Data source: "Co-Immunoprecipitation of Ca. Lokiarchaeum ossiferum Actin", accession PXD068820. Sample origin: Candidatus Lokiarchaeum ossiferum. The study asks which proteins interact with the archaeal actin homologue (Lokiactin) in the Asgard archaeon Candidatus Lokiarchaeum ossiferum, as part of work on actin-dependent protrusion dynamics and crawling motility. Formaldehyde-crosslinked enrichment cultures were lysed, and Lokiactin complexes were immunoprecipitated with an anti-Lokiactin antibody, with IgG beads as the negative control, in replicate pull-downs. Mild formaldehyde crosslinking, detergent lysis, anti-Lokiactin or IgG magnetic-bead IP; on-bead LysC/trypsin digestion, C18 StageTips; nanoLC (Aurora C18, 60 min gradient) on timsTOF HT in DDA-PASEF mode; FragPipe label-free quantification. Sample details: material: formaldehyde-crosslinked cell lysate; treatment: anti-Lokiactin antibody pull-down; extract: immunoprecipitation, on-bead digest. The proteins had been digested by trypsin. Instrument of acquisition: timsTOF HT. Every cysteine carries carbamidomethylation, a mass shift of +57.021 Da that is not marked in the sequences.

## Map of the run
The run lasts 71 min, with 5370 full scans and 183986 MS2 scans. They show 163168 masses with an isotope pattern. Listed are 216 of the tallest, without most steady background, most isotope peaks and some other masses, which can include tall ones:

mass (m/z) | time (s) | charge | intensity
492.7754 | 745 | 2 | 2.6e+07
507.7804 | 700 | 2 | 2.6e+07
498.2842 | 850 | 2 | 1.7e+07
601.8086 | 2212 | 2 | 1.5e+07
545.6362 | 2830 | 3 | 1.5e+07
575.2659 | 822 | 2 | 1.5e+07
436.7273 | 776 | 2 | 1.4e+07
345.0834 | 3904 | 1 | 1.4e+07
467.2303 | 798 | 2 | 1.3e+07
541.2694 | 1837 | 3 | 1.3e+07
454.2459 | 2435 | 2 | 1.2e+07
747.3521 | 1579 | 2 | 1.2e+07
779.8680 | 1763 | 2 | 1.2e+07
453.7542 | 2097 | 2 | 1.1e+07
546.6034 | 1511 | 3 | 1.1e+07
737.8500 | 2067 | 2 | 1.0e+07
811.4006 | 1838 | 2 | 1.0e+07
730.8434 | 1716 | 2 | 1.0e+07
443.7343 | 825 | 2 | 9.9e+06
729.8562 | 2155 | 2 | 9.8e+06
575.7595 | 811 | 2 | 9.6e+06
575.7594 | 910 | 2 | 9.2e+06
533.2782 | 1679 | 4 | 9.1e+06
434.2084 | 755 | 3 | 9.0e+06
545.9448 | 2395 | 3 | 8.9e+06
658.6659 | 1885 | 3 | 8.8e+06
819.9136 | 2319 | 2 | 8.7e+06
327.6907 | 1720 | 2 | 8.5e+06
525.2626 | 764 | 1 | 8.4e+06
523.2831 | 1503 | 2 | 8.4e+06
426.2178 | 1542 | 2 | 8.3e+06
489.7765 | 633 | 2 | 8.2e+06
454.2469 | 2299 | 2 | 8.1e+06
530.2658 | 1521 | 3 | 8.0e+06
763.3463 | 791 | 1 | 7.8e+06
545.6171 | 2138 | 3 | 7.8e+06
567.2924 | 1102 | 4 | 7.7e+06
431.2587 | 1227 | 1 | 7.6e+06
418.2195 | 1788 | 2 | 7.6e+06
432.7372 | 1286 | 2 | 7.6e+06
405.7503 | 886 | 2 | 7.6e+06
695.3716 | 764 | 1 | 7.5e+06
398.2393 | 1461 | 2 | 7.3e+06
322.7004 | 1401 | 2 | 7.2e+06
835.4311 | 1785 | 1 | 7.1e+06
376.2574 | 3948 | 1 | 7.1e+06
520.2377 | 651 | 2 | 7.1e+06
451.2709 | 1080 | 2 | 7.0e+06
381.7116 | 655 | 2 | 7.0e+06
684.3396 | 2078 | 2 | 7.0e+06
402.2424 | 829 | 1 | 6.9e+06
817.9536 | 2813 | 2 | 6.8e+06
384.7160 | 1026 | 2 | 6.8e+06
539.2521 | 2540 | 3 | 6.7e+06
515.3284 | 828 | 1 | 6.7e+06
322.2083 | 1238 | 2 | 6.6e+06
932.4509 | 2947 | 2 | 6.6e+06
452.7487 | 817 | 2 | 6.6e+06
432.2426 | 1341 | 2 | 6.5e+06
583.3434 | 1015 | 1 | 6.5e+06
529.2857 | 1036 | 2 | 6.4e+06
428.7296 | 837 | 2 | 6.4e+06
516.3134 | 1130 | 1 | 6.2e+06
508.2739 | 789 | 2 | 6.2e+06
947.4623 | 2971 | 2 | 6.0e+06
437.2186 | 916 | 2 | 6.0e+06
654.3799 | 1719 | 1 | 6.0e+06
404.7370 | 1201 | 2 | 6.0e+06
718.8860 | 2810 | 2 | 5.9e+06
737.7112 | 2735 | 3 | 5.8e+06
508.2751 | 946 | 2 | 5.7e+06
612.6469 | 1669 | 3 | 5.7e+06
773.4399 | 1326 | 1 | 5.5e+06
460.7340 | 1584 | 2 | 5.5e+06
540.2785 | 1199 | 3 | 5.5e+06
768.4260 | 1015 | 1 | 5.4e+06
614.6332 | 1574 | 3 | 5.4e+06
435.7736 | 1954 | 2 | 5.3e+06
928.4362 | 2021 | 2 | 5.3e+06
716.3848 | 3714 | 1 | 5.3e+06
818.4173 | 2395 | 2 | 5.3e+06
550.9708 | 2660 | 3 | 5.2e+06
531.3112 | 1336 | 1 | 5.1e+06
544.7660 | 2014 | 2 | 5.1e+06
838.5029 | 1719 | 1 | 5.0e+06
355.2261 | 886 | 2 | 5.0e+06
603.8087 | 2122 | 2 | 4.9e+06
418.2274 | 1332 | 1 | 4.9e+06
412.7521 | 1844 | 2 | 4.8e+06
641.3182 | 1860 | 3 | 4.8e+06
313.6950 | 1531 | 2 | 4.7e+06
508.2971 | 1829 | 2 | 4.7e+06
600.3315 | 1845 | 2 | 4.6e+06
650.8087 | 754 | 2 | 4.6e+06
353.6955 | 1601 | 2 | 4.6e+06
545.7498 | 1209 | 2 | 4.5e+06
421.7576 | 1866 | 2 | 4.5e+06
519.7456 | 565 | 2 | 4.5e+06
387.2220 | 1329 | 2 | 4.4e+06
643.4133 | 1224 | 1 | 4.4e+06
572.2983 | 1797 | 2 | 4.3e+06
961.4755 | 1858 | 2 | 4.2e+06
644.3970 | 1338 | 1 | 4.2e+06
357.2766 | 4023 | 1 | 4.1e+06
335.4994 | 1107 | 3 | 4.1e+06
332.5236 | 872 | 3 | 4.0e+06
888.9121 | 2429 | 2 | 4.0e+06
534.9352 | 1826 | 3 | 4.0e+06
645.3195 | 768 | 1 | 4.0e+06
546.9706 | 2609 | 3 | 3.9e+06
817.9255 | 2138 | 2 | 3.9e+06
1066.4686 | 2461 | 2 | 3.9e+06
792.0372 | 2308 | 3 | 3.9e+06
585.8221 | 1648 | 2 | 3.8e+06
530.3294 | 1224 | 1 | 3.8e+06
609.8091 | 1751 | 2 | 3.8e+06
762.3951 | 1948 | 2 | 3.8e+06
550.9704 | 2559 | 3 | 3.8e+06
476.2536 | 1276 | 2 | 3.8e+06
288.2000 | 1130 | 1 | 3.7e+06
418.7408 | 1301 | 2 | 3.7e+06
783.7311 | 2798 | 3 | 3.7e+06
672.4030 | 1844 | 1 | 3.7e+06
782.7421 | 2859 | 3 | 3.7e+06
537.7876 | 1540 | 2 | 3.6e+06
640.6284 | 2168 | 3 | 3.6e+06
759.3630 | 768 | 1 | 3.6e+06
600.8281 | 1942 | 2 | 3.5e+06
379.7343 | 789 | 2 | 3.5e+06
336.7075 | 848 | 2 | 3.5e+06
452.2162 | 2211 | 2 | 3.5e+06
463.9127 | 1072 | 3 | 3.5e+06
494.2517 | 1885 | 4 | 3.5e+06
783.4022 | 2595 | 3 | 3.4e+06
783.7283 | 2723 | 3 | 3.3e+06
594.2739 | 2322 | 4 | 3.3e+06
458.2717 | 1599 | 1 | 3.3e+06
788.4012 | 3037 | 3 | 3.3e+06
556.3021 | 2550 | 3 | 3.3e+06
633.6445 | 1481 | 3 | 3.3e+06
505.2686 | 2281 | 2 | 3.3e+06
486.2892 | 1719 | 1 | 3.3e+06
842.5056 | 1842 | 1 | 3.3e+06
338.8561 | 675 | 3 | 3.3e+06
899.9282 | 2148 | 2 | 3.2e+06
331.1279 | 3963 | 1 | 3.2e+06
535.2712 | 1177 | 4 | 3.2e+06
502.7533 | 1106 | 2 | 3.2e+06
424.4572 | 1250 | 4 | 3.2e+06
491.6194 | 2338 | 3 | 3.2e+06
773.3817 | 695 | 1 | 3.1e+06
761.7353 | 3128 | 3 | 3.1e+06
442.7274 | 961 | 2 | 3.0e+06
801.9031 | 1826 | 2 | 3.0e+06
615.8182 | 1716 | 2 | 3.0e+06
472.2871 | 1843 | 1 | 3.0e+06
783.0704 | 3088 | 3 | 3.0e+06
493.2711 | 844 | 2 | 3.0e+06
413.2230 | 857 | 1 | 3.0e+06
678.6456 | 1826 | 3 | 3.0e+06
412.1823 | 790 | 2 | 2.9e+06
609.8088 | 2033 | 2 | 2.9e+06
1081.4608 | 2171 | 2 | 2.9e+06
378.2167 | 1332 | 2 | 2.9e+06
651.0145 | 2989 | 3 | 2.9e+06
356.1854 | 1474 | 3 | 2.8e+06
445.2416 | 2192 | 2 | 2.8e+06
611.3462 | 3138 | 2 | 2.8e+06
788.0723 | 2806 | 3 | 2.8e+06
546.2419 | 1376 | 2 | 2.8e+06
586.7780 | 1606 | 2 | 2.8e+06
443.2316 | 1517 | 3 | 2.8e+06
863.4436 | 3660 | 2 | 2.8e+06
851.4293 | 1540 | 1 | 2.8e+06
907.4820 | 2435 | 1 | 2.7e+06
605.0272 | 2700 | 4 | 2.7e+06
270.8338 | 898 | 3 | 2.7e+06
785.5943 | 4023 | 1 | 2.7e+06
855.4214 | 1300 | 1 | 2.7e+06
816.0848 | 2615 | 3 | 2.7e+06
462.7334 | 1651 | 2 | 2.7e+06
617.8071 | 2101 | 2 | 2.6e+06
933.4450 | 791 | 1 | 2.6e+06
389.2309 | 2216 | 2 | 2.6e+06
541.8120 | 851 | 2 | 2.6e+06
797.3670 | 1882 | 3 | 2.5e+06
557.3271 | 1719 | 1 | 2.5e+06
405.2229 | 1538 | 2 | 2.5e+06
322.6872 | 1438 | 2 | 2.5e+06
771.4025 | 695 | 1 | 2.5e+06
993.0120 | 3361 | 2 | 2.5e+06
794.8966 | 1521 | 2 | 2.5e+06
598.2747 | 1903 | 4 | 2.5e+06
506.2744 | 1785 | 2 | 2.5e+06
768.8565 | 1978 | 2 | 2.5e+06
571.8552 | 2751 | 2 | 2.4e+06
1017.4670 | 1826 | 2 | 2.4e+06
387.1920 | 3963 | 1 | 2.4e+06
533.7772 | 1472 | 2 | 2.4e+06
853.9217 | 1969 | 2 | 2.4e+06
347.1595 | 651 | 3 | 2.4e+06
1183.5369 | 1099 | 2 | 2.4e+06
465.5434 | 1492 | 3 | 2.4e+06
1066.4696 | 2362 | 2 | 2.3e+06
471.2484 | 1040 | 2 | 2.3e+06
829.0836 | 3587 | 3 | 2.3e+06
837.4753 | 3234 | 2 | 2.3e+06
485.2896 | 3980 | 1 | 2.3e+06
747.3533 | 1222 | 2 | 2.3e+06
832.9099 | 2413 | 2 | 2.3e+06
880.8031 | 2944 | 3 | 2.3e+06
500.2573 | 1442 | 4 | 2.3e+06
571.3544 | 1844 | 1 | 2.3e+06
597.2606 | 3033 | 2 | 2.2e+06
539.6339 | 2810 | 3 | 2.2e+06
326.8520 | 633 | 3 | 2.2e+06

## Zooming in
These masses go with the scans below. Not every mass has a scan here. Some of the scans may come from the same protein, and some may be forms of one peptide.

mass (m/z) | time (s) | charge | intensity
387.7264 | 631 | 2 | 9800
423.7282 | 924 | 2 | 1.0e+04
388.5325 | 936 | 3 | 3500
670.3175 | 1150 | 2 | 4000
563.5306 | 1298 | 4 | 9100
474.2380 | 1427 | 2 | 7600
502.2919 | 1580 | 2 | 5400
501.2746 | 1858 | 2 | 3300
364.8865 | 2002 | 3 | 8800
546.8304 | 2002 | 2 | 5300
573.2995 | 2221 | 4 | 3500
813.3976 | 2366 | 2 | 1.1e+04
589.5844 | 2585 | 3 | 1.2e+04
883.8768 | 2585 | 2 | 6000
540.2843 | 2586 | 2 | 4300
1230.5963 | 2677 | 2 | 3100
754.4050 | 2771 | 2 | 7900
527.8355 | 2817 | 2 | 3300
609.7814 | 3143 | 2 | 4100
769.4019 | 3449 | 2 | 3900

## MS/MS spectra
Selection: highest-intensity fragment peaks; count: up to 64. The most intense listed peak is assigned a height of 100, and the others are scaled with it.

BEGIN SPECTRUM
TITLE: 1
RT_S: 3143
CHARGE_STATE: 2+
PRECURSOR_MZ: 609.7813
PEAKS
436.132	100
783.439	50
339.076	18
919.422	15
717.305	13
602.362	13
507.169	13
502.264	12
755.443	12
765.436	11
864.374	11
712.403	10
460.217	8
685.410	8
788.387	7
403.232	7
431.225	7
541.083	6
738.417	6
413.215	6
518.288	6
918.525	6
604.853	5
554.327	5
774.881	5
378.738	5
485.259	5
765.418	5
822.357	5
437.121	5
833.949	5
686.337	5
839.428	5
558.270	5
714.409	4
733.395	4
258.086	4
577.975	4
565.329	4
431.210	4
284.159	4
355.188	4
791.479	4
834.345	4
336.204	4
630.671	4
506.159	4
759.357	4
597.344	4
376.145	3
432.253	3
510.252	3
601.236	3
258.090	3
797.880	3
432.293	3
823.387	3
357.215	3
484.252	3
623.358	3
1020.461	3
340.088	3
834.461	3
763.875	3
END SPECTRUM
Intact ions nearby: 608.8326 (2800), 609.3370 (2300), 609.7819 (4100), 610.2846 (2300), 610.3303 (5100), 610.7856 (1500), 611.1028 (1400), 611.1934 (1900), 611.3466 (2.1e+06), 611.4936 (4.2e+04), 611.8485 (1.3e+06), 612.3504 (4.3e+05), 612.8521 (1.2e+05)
Explained peaks: {"y2 +CC": 339.076, "y3 +P": 436.132, "y4 +A": 507.169, "y6 +PL": 717.305, "y7 +F": 864.374, "b5": 502.264, "b7 +PL": 712.403, "b8 +A": 783.439, "b5-H2O": 484.252, "b8-H2O": 765.436, "a8": 755.443, "internal PC": 258.090, "internal PSV": 284.159}
Possible identities: {"APSVFPLAPCC": "98%"}

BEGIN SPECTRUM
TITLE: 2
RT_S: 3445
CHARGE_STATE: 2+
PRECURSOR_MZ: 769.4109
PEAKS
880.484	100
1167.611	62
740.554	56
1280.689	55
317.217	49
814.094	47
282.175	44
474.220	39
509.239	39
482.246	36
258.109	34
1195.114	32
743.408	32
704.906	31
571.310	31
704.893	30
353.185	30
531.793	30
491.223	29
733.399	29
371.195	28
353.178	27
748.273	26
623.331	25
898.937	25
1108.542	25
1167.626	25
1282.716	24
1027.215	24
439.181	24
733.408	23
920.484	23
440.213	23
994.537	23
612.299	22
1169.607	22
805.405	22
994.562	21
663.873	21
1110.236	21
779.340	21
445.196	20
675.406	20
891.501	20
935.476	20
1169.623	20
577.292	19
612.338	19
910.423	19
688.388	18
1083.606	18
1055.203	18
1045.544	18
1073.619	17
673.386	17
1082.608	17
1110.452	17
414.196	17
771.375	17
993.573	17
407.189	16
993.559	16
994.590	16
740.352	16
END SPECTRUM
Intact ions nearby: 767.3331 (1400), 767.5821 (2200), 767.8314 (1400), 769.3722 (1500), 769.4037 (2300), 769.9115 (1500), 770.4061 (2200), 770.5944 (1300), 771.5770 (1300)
Explained peaks: {"y3 +GLK": 317.217, "y7": 733.408, "y8 +F": 880.484, "y9 +I": 993.559, "y11 +SS": 1167.626, "y12 +L": 1280.689, "y13++ +Q": 704.893, "b2 +EQ": 258.109, "b3 +L": 371.195, "b7": 805.405, "y10-H2O++": 531.793, "b3-H2O": 353.185, "b4-H2O": 440.213}
Possible identities: {"EQLSSIFSDTIGLK": "99%"}
Protein: Uncharacterized protein (NEF87_000113, A0ABY6HJZ6)

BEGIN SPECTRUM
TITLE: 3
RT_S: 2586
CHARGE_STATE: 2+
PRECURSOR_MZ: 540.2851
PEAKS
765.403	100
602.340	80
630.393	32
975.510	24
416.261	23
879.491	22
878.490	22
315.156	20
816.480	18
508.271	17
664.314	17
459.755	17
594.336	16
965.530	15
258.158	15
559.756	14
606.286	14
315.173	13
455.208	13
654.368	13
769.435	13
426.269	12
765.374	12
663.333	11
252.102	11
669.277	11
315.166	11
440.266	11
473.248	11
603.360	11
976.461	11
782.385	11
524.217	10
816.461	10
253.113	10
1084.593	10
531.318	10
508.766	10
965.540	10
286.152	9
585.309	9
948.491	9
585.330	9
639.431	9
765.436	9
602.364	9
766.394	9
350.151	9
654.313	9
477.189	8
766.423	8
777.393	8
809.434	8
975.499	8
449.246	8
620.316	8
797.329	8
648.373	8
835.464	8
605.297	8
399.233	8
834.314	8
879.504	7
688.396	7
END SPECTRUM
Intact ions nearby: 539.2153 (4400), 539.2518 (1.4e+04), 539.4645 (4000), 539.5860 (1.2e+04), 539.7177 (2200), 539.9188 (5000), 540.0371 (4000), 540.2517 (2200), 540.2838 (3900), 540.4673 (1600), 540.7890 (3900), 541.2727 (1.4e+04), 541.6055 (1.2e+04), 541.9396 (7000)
Explained peaks: {"y3 +LQR": 416.261, "y4 +W": 602.340, "y5 +Y": 765.403, "y6 +L": 878.490, "y7 +S": 965.530, "b3 +NSL": 315.166, "b5 +YW": 664.314, "b6 +L": 777.393, "y2-NH3": 286.152, "y3-NH3": 399.233, "y4-NH3": 585.309, "y7-NH3": 948.491, "y6 13C": 879.491}
Possible identities: {"NSLYWLQR": "99%"}
Protein: Metanogen output domain-containing protein (NEF87_004519, A0ABY6HXH9)

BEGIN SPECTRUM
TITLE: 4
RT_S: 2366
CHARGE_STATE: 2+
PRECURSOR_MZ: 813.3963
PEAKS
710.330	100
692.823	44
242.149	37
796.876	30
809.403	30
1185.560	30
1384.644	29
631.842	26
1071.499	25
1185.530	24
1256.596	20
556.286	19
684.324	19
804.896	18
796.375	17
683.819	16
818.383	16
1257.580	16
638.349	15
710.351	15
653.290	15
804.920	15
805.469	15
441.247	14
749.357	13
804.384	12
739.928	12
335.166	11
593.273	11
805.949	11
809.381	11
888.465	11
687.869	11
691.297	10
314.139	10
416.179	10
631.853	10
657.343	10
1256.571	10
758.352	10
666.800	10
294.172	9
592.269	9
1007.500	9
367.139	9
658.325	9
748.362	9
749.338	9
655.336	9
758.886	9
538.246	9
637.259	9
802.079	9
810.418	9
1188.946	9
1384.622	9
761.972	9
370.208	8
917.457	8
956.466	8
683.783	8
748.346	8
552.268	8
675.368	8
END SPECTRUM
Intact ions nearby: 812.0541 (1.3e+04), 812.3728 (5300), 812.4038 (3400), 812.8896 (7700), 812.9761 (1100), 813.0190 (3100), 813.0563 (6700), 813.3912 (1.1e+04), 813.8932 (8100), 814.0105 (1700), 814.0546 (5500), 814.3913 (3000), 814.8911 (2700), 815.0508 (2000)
Explained peaks: {"y4": 552.268, "y6 +GT": 710.330, "y7 +V": 809.403, "y8 +F": 956.466, "y9 +D": 1071.499, "y10 +N": 1185.530, "y10++": 593.273, "y11 +A": 1256.571, "y12 +Q": 1384.644, "y12++": 692.823, "b2 +LQ": 242.149, "b3 +Q": 370.208, "b4 +A": 441.247, "y12-H2O++": 683.819, "y13-NH3++": 748.346, "b6-NH3": 653.290, "b11-H2O": 1185.560, "precursor-H2O++": 804.384, "precursor-NH3++": 804.896, "y12-H2O++ 13C": 684.324}
Possible identities: {"LQQANDFVGTEEFK": "99%"}
Protein: Uncharacterized protein (NEF87_000113, A0ABY6HJZ6)

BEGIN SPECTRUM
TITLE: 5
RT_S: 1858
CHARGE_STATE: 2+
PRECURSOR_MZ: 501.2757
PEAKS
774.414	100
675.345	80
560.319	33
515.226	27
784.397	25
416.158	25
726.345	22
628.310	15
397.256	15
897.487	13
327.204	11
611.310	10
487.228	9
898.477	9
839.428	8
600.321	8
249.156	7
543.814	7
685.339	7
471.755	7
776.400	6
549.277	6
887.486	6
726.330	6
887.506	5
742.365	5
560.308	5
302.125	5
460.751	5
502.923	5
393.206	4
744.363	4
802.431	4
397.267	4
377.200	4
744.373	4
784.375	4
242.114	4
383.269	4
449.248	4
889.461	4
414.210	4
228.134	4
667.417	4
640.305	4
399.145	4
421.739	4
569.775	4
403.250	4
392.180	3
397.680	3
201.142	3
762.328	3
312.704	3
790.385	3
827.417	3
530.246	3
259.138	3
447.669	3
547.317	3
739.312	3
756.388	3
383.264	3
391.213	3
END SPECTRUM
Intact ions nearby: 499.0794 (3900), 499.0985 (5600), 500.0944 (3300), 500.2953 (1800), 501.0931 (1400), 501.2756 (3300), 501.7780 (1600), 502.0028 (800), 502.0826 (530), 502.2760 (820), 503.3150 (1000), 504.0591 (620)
Explained peaks: {"y3 +HLK": 397.256, "y4 +Y": 560.319, "y5 +D": 675.345, "y6 +V": 774.414, "y7 +L": 887.506, "b2 +NL": 228.134, "b3 +V": 327.204, "internal YHL": 414.210, "internal DYH": 416.158, "internal VDYH": 515.226}
Possible identities: {"NLVDYHLK": "99%"}
Protein: Bifunctional protein GlmU (NEF87_004331, A0ABY6HZN9)

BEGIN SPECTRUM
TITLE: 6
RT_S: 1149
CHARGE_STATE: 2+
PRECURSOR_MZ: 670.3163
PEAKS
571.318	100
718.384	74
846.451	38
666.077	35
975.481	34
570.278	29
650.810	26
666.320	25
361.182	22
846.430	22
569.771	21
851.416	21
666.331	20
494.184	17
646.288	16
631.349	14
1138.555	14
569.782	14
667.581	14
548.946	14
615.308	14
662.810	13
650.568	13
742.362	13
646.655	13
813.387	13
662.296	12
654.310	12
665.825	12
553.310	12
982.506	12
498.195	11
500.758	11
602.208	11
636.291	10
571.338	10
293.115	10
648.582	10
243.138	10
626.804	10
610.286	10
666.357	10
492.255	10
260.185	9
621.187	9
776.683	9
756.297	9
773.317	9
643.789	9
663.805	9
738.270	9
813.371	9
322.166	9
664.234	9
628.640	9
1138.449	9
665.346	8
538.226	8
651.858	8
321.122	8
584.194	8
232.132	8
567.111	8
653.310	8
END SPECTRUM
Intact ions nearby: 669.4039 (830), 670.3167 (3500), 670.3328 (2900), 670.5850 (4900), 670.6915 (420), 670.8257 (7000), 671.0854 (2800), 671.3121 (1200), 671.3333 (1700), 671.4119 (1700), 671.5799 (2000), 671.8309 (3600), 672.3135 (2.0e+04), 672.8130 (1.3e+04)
Explained peaks: {"y5": 631.349, "y6 +S": 718.384, "y7 +Q": 846.451, "y8 +E": 975.481, "y9 +Y": 1138.555, "y9++": 569.782, "y10++ +N": 626.804, "b4": 494.184}
Possible identities: {"SNYEQSSQQIR": "99%"}
Protein: Uncharacterized protein (NEF87_000854, A0ABY6HPS3)

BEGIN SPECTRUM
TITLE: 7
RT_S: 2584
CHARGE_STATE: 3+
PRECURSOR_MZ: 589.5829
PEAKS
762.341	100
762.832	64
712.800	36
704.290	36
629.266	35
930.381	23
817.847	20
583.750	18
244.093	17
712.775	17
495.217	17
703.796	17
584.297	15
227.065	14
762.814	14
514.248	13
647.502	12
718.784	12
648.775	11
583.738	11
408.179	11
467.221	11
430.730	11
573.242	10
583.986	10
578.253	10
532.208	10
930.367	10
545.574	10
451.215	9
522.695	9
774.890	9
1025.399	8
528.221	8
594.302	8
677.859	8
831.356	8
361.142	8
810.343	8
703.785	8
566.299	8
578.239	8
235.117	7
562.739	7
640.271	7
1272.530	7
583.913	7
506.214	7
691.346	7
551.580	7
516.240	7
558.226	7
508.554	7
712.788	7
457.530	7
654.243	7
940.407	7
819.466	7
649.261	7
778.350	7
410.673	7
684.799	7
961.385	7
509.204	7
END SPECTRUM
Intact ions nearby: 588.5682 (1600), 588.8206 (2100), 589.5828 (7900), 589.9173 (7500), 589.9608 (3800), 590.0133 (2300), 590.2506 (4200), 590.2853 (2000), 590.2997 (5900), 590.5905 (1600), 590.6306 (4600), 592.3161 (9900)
Explained peaks: {"y4": 514.248, "y5 +D": 629.266, "y6++ +W": 408.179, "y7 +D": 930.367, "y9++ +HV": 583.750, "y11++ +EE": 712.800, "y12++ +V": 762.341, "b2 +DQ": 244.093, "y2-H2O": 235.117, "y8-H2O++": 506.214, "y11-H2O++": 703.796, "y11-NH3++": 704.290, "y13-NH3++": 817.847, "b2-NH3": 227.065, "b6-NH3++": 361.142, "b7-NH3++": 410.673, "precursor-NH3+++": 583.913}
Possible identities: {"DQVEEHVDWDNFPH": "99%"}
Protein: DRTGG domain-containing protein (NEF87_001707, A0ABY6HPJ4)

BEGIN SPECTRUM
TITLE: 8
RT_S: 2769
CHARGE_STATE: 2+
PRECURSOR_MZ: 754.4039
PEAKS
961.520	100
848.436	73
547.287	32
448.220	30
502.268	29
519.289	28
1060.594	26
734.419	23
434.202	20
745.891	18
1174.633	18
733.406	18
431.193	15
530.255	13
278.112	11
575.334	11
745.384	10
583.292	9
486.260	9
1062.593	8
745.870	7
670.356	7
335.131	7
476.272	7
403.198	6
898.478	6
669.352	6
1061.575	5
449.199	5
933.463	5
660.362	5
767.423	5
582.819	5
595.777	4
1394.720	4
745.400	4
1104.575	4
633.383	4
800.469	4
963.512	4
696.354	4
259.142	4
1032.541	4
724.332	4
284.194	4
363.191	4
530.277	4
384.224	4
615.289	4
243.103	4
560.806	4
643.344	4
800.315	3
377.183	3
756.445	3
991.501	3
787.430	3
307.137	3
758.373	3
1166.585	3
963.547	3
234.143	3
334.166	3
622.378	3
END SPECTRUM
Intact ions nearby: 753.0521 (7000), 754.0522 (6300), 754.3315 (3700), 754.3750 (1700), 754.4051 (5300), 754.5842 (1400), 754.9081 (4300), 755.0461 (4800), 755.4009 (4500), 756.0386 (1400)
Explained peaks: {"y2 +SK": 234.143, "y3 +E": 363.191, "y4 +I": 476.272, "y5 +V": 575.334, "y7 +SA": 733.406, "y8 +D": 848.436, "y9 +I": 961.520, "y10 +V": 1060.594, "y11 +N": 1174.633, "y12++ +Y": 669.352, "y13 +G": 1394.720, "b4": 448.220, "b5 +V": 547.287, "b6 +I": 660.362, "b9 +DSA": 933.463, "b10 +V": 1032.541, "b4-NH3": 431.193, "b5-NH3": 530.255, "b6-NH3": 643.344, "b7-NH3": 758.373, "a5": 519.289, "precursor-H2O++": 745.400, "precursor-NH3++": 745.891, "internal YN": 278.112, "internal YNV": 377.183, "internal GYNV": 434.202}
Possible identities: {"LGYNVIDSAVIESK": "99%"}
Protein: Metanogen output domain-containing protein (NEF87_004519, A0ABY6HXH9)

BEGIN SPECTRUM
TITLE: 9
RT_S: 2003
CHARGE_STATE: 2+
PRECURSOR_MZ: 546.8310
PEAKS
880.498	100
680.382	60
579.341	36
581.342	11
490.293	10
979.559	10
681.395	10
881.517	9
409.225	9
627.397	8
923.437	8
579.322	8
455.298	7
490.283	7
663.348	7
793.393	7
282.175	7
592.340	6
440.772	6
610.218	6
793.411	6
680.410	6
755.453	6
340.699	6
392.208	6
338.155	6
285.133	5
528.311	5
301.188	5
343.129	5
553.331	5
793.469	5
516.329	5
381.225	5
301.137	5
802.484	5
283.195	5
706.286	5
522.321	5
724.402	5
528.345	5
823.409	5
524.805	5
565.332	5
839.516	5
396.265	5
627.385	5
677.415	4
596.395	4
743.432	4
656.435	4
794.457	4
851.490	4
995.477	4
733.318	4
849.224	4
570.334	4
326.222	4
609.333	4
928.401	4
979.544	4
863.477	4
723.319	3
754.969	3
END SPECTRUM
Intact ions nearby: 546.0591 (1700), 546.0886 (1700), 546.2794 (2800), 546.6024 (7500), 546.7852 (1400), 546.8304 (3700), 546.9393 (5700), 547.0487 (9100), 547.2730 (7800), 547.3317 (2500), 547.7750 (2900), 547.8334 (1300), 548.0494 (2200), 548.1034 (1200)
Explained peaks: {"y3 +HPR": 409.225, "y4 +L": 522.321, "y5 +G": 579.341, "y6 +T": 680.382, "y6++": 340.699, "y7 +I": 793.469, "y8 +S": 880.498, "y9 +V": 979.559, "y9++": 490.283, "y3-NH3": 392.208, "y6-NH3": 663.348, "y8-NH3": 863.477, "b6-H2O": 553.331}
Possible identities: {"IVSITGLHPR": "99%"}
Protein: Bifunctional protein GlmU (NEF87_004331, A0ABY6HZN9)

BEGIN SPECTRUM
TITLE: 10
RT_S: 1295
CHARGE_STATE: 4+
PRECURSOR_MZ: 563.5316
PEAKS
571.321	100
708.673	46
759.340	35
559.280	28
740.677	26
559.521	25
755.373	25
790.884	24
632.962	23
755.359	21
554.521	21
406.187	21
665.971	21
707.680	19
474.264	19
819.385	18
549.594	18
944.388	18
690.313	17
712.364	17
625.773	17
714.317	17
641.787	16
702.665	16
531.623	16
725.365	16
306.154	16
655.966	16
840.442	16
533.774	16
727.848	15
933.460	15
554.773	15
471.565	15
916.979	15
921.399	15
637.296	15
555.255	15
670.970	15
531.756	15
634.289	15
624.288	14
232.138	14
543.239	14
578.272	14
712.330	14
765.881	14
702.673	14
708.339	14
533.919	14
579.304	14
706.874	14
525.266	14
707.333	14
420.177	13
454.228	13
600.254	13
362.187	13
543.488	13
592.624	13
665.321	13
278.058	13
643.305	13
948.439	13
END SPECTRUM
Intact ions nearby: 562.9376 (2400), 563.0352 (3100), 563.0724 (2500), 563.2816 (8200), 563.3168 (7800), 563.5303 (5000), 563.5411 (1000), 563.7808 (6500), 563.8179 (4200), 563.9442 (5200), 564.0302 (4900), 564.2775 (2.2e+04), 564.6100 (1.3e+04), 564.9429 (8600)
Explained peaks: none
Possible identities: none found

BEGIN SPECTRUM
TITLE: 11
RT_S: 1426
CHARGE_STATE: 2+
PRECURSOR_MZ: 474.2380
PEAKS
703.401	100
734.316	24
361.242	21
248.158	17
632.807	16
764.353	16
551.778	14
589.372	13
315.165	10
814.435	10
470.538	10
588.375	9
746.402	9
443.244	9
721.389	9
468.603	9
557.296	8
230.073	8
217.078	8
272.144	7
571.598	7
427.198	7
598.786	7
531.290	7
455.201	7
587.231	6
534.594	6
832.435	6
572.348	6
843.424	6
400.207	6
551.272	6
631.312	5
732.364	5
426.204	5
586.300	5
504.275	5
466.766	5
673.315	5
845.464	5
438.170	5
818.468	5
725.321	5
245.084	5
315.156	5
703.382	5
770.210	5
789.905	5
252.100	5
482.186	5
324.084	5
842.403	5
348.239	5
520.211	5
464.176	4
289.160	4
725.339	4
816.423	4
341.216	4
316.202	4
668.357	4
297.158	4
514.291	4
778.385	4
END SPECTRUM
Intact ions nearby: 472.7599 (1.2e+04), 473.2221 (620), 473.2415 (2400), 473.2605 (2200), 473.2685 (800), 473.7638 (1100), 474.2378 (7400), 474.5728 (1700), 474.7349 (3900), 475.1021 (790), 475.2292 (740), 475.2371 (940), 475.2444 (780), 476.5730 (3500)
Explained peaks: {"y2 +TK": 248.158, "y3 +I": 361.242, "y5 +NI": 588.375, "y6 +D": 703.401, "y7 +E": 832.435, "b5": 587.231, "y7-H2O": 814.435, "a2": 217.078, "internal NII": 341.216}
Possible identities: {"DEDNIITK": "75%"}
Protein: Bifunctional protein GlmU (NEF87_004331, A0ABY6HZN9), if the peptide is right

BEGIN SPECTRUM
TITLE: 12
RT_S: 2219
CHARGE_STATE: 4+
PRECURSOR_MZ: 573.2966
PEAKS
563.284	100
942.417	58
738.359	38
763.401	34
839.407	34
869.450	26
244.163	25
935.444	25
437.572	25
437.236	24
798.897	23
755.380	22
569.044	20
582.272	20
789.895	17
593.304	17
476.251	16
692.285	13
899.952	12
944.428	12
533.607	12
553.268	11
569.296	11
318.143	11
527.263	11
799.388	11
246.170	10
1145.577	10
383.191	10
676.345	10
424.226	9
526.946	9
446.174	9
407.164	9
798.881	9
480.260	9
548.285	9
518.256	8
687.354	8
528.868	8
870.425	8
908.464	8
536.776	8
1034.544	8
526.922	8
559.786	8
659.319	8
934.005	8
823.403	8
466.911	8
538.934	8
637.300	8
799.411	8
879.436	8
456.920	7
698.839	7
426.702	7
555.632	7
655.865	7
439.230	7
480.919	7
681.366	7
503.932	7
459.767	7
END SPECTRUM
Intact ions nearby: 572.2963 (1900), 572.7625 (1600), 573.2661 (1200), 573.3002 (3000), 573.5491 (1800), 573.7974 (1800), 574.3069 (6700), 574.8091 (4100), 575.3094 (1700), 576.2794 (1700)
Explained peaks: {"y2 +PK": 244.163, "y4 +MT": 476.251, "y5 +S": 563.284, "y7 +SL": 763.401, "y9 +GD": 935.444, "y16++": 869.450, "y19+++ +GHK": 687.354, "b5": 553.268, "b8 +PGY": 870.425, "b10 +FK": 1145.577, "b15+++": 538.934, "b4-H2O": 407.164, "b8-H2O++": 426.702, "b14-H2O++": 755.380, "b15-H2O++": 798.897, "b15-NH3++": 799.388, "precursor-NH3++++": 569.044, "internal PGY": 318.143, "internal PIGD": 383.191, "internal TGHK": 424.226, "internal YFK": 439.230, "internal PGYFK": 593.304, "precursor-NH3++++ 13C": 569.296}
Possible identities: {"ETGHKPGYFKPIGDSLSMTPK": "99%"}
Protein: DRTGG domain-containing protein (NEF87_001707, A0ABY6HPJ4)

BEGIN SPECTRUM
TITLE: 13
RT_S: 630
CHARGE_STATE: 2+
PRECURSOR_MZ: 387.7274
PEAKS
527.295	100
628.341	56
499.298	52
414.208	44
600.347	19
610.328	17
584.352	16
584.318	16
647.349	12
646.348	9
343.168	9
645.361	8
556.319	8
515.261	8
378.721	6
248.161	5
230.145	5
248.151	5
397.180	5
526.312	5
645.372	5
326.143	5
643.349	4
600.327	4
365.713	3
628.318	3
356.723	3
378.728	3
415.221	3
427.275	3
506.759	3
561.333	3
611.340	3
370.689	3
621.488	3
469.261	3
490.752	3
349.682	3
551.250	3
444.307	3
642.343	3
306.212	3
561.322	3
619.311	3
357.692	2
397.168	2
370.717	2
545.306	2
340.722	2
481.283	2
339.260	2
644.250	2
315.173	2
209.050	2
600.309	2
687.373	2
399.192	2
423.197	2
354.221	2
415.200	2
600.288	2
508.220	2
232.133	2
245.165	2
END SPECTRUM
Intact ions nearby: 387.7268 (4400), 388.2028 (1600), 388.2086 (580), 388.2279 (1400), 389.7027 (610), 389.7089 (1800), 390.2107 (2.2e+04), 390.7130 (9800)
Explained peaks: {"y2 +TK": 248.161, "y5 +EAI": 561.322, "b3 +GRE": 343.168, "b4 +A": 414.208, "b5 +I": 527.295, "b6 +T": 628.341, "b3-NH3": 326.143, "b4-NH3": 397.180, "b6-H2O": 610.328, "a3": 315.173, "a5": 499.298, "a6": 600.347, "precursor-H2O++": 378.721, "internal EAIT": 415.221}
Possible identities: {"GREAITK": "90%"}
Protein: Adenine phosphoribosyltransferase (apt, A0ABY6HSH9)

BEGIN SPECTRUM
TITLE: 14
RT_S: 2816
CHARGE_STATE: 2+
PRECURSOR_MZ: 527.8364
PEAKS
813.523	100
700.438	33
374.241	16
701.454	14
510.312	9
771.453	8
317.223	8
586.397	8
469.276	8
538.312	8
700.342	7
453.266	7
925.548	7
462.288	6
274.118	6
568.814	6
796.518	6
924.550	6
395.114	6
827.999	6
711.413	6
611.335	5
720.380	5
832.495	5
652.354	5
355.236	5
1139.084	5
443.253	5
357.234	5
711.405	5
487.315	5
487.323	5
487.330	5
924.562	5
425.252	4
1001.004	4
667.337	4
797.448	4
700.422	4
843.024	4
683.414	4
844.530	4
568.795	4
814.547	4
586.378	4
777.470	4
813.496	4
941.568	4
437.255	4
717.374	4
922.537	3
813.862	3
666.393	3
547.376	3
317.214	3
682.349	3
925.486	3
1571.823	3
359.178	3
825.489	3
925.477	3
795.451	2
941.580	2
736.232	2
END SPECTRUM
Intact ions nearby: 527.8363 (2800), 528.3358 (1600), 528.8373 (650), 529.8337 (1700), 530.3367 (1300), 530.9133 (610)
Explained peaks: {"y3 +GLK": 317.223, "y4 +G": 374.241, "y5 +I": 487.323, "y6 +V": 586.397, "y7 +N": 700.438, "y8 +I": 813.523, "y9 +Q": 941.580, "b3 +LQI": 355.236, "b4 +N": 469.276, "y7-NH3": 683.414, "y9-NH3": 924.550, "b8-H2O": 777.470}
Possible identities: {"LQINVIGGLK": "99%"}
Protein: DRTGG domain-containing protein (NEF87_001707, A0ABY6HPJ4)

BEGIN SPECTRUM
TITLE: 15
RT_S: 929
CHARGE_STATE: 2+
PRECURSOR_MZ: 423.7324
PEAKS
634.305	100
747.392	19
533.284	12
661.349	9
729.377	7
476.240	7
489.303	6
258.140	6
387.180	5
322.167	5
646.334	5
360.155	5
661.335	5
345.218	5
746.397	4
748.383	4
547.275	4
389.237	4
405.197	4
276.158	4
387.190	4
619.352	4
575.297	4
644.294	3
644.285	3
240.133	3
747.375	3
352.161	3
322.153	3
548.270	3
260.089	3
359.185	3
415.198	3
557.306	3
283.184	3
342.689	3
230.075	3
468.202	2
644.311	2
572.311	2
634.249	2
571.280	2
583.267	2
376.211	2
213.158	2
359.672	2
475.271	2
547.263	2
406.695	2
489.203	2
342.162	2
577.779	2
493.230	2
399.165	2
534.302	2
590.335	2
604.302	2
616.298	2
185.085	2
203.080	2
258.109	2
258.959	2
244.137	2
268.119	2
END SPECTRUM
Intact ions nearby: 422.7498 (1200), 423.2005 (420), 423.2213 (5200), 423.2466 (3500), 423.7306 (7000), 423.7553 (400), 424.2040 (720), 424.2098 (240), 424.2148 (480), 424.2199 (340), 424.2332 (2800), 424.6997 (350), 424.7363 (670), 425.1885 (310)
Explained peaks: {"y2 +EK": 276.158, "y3 +E": 405.197, "y4 +A": 476.240, "y5 +A": 547.275, "y6 +S": 634.305, "y7 +I": 747.392, "b2 +VI": 213.158, "y2-H2O": 258.140, "y3-H2O": 387.190, "y6-H2O": 616.298, "y7-H2O": 729.377}
Possible identities: {"VISAAEEK": "95%"}
Protein: DRTGG domain-containing protein (NEF87_001707, A0ABY6HPJ4)

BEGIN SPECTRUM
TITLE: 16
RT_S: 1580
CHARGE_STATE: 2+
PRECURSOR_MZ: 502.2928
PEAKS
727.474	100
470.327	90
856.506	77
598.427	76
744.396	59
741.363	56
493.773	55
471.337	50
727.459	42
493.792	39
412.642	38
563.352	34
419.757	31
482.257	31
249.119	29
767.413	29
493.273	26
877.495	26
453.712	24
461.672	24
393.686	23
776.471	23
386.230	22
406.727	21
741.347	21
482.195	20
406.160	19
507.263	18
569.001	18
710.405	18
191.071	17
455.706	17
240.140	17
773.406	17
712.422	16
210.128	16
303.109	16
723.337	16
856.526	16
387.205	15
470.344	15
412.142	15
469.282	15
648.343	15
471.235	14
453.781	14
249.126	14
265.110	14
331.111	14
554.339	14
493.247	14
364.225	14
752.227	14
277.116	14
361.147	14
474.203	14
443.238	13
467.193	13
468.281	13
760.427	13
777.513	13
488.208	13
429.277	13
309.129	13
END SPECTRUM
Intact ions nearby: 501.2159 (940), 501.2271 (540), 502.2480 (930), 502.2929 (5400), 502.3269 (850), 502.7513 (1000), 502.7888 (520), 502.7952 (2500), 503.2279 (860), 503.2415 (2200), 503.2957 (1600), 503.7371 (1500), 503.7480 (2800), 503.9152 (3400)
Explained peaks: {"y4": 470.327, "y5 +K": 598.427, "y6 +E": 727.474, "y7 +E": 856.506, "b2 +FE": 277.116, "b3 +E": 406.160, "b6 +KPI": 744.396, "y7-H2O++": 419.757, "a2": 249.126, "precursor-NH3++": 493.773, "internal EKPI": 468.281}
Possible identities: {"FEEKPILK": "98%"}
Protein: Bifunctional protein GlmU (NEF87_004331, A0ABY6HZN9)

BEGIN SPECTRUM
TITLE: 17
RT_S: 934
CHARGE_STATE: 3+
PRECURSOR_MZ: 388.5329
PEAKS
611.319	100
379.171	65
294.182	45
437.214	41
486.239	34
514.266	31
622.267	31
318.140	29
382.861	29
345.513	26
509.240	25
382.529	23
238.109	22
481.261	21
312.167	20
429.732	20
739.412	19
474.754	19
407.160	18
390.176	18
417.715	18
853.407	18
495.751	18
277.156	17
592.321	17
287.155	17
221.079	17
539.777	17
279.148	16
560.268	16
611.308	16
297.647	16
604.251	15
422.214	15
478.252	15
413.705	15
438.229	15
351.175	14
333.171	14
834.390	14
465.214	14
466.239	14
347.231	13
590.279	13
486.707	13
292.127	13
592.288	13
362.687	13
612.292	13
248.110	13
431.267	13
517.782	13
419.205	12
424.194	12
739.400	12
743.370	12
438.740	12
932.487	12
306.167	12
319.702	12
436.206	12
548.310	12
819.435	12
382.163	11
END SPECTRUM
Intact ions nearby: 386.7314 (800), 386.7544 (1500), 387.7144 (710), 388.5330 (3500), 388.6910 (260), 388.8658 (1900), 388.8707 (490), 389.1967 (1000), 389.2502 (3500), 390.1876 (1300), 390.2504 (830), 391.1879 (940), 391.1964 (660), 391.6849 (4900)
Explained peaks: {"y2 +FK": 294.182, "y4 +GY": 514.266, "y5 +P": 611.319, "y5++": 306.167, "y6 +K": 739.412, "y7++ +H": 438.740, "y9++ +TG": 517.782, "b9++": 509.240, "y2-NH3": 277.156, "y5-NH3++": 297.647, "b4-H2O": 407.160, "precursor-H2O+++": 382.529, "precursor-NH3+++": 382.861, "internal PGYF": 465.214}
Possible identities: {"ETGHKPGYFK": "99%"}
Protein: DRTGG domain-containing protein (NEF87_001707, A0ABY6HPJ4)

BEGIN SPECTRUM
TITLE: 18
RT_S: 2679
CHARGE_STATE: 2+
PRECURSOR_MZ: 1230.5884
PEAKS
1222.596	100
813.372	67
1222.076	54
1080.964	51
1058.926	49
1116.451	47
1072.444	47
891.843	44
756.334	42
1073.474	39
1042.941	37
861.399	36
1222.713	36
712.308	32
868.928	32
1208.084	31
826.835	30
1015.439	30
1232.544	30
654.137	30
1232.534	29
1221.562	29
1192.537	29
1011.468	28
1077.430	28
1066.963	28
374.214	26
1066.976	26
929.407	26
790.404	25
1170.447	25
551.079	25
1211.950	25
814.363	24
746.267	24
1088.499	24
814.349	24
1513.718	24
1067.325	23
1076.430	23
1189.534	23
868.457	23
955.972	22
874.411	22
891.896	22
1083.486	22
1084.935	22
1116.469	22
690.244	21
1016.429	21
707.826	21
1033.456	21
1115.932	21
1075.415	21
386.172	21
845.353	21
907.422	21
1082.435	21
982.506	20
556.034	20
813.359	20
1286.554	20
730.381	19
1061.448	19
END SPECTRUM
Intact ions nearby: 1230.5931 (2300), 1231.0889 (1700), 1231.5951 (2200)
Explained peaks: none
Possible identities: no peptide assigned

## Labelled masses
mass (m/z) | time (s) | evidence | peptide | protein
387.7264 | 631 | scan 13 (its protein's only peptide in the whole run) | GREAITK | apt (rests on one peptide)
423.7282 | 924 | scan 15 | VISAAEEK | DRTGG domain-containing protein (A0ABY6HPJ4)
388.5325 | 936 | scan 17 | ETGHKPGYFK | DRTGG domain-containing protein (A0ABY6HPJ4)
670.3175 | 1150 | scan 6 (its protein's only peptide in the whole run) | SNYEQSSQQIR | Uncharacterized protein (A0ABY6HPS3) (rests on one peptide)
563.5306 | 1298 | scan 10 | unknown | -
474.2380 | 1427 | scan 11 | DEDNIITK (uncertain) | Bifunctional protein GlmU (A0ABY6HZN9), if the peptide is right
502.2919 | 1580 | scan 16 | FEEKPILK | Bifunctional protein GlmU (A0ABY6HZN9)
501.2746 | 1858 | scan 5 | NLVDYHLK | Bifunctional protein GlmU (A0ABY6HZN9)
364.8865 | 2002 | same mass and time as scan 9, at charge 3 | IVSITGLHPR | Bifunctional protein GlmU (A0ABY6HZN9)
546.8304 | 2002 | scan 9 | IVSITGLHPR | Bifunctional protein GlmU (A0ABY6HZN9)
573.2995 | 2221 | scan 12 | ETGHKPGYFKPIGDSLSMTPK | DRTGG domain-containing protein (A0ABY6HPJ4)
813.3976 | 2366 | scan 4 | LQQANDFVGTEEFK | Uncharacterized protein (A0ABY6HJZ6)
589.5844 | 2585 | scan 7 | DQVEEHVDWDNFPH | DRTGG domain-containing protein (A0ABY6HPJ4)
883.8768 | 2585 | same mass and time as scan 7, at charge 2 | DQVEEHVDWDNFPH | DRTGG domain-containing protein (A0ABY6HPJ4)
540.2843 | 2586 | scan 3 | NSLYWLQR | Metanogen output domain-containing protein (A0ABY6HXH9)
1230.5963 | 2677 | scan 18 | unknown | -
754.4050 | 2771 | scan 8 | LGYNVIDSAVIESK | Metanogen output domain-containing protein (A0ABY6HXH9)
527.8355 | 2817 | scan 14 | LQINVIGGLK | DRTGG domain-containing protein (A0ABY6HPJ4)
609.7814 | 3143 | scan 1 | APSVFPLAPCC | -
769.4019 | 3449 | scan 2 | EQLSSIFSDTIGLK | Uncharacterized protein (A0ABY6HJZ6)

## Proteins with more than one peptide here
- Scans 2 and 4: 2 peptides of Uncharacterized protein (NEF87_000113, A0ABY6HJZ6). These scans cover residues 268-281 and 292-305 of its 668 residues.
- Scans 3 and 8: 2 peptides of Metanogen output domain-containing protein (NEF87_004519, A0ABY6HXH9). These scans cover residues 24-31 and 130-143 of its 164 residues.
- Scans 5, 9 and 16: 3 peptides of Bifunctional protein GlmU (NEF87_004331, A0ABY6HZN9). These scans cover residues 139-146, 150-159 and 176-183 of its 256 residues. Scan 11 may belong here too.
- Scans 7, 12, 14, 15 and 17: 5 peptides of DRTGG domain-containing protein (NEF87_001707, A0ABY6HPJ4). These scans cover residues 49-69, 217-226, 318-325 and 360-373 of its 373 residues.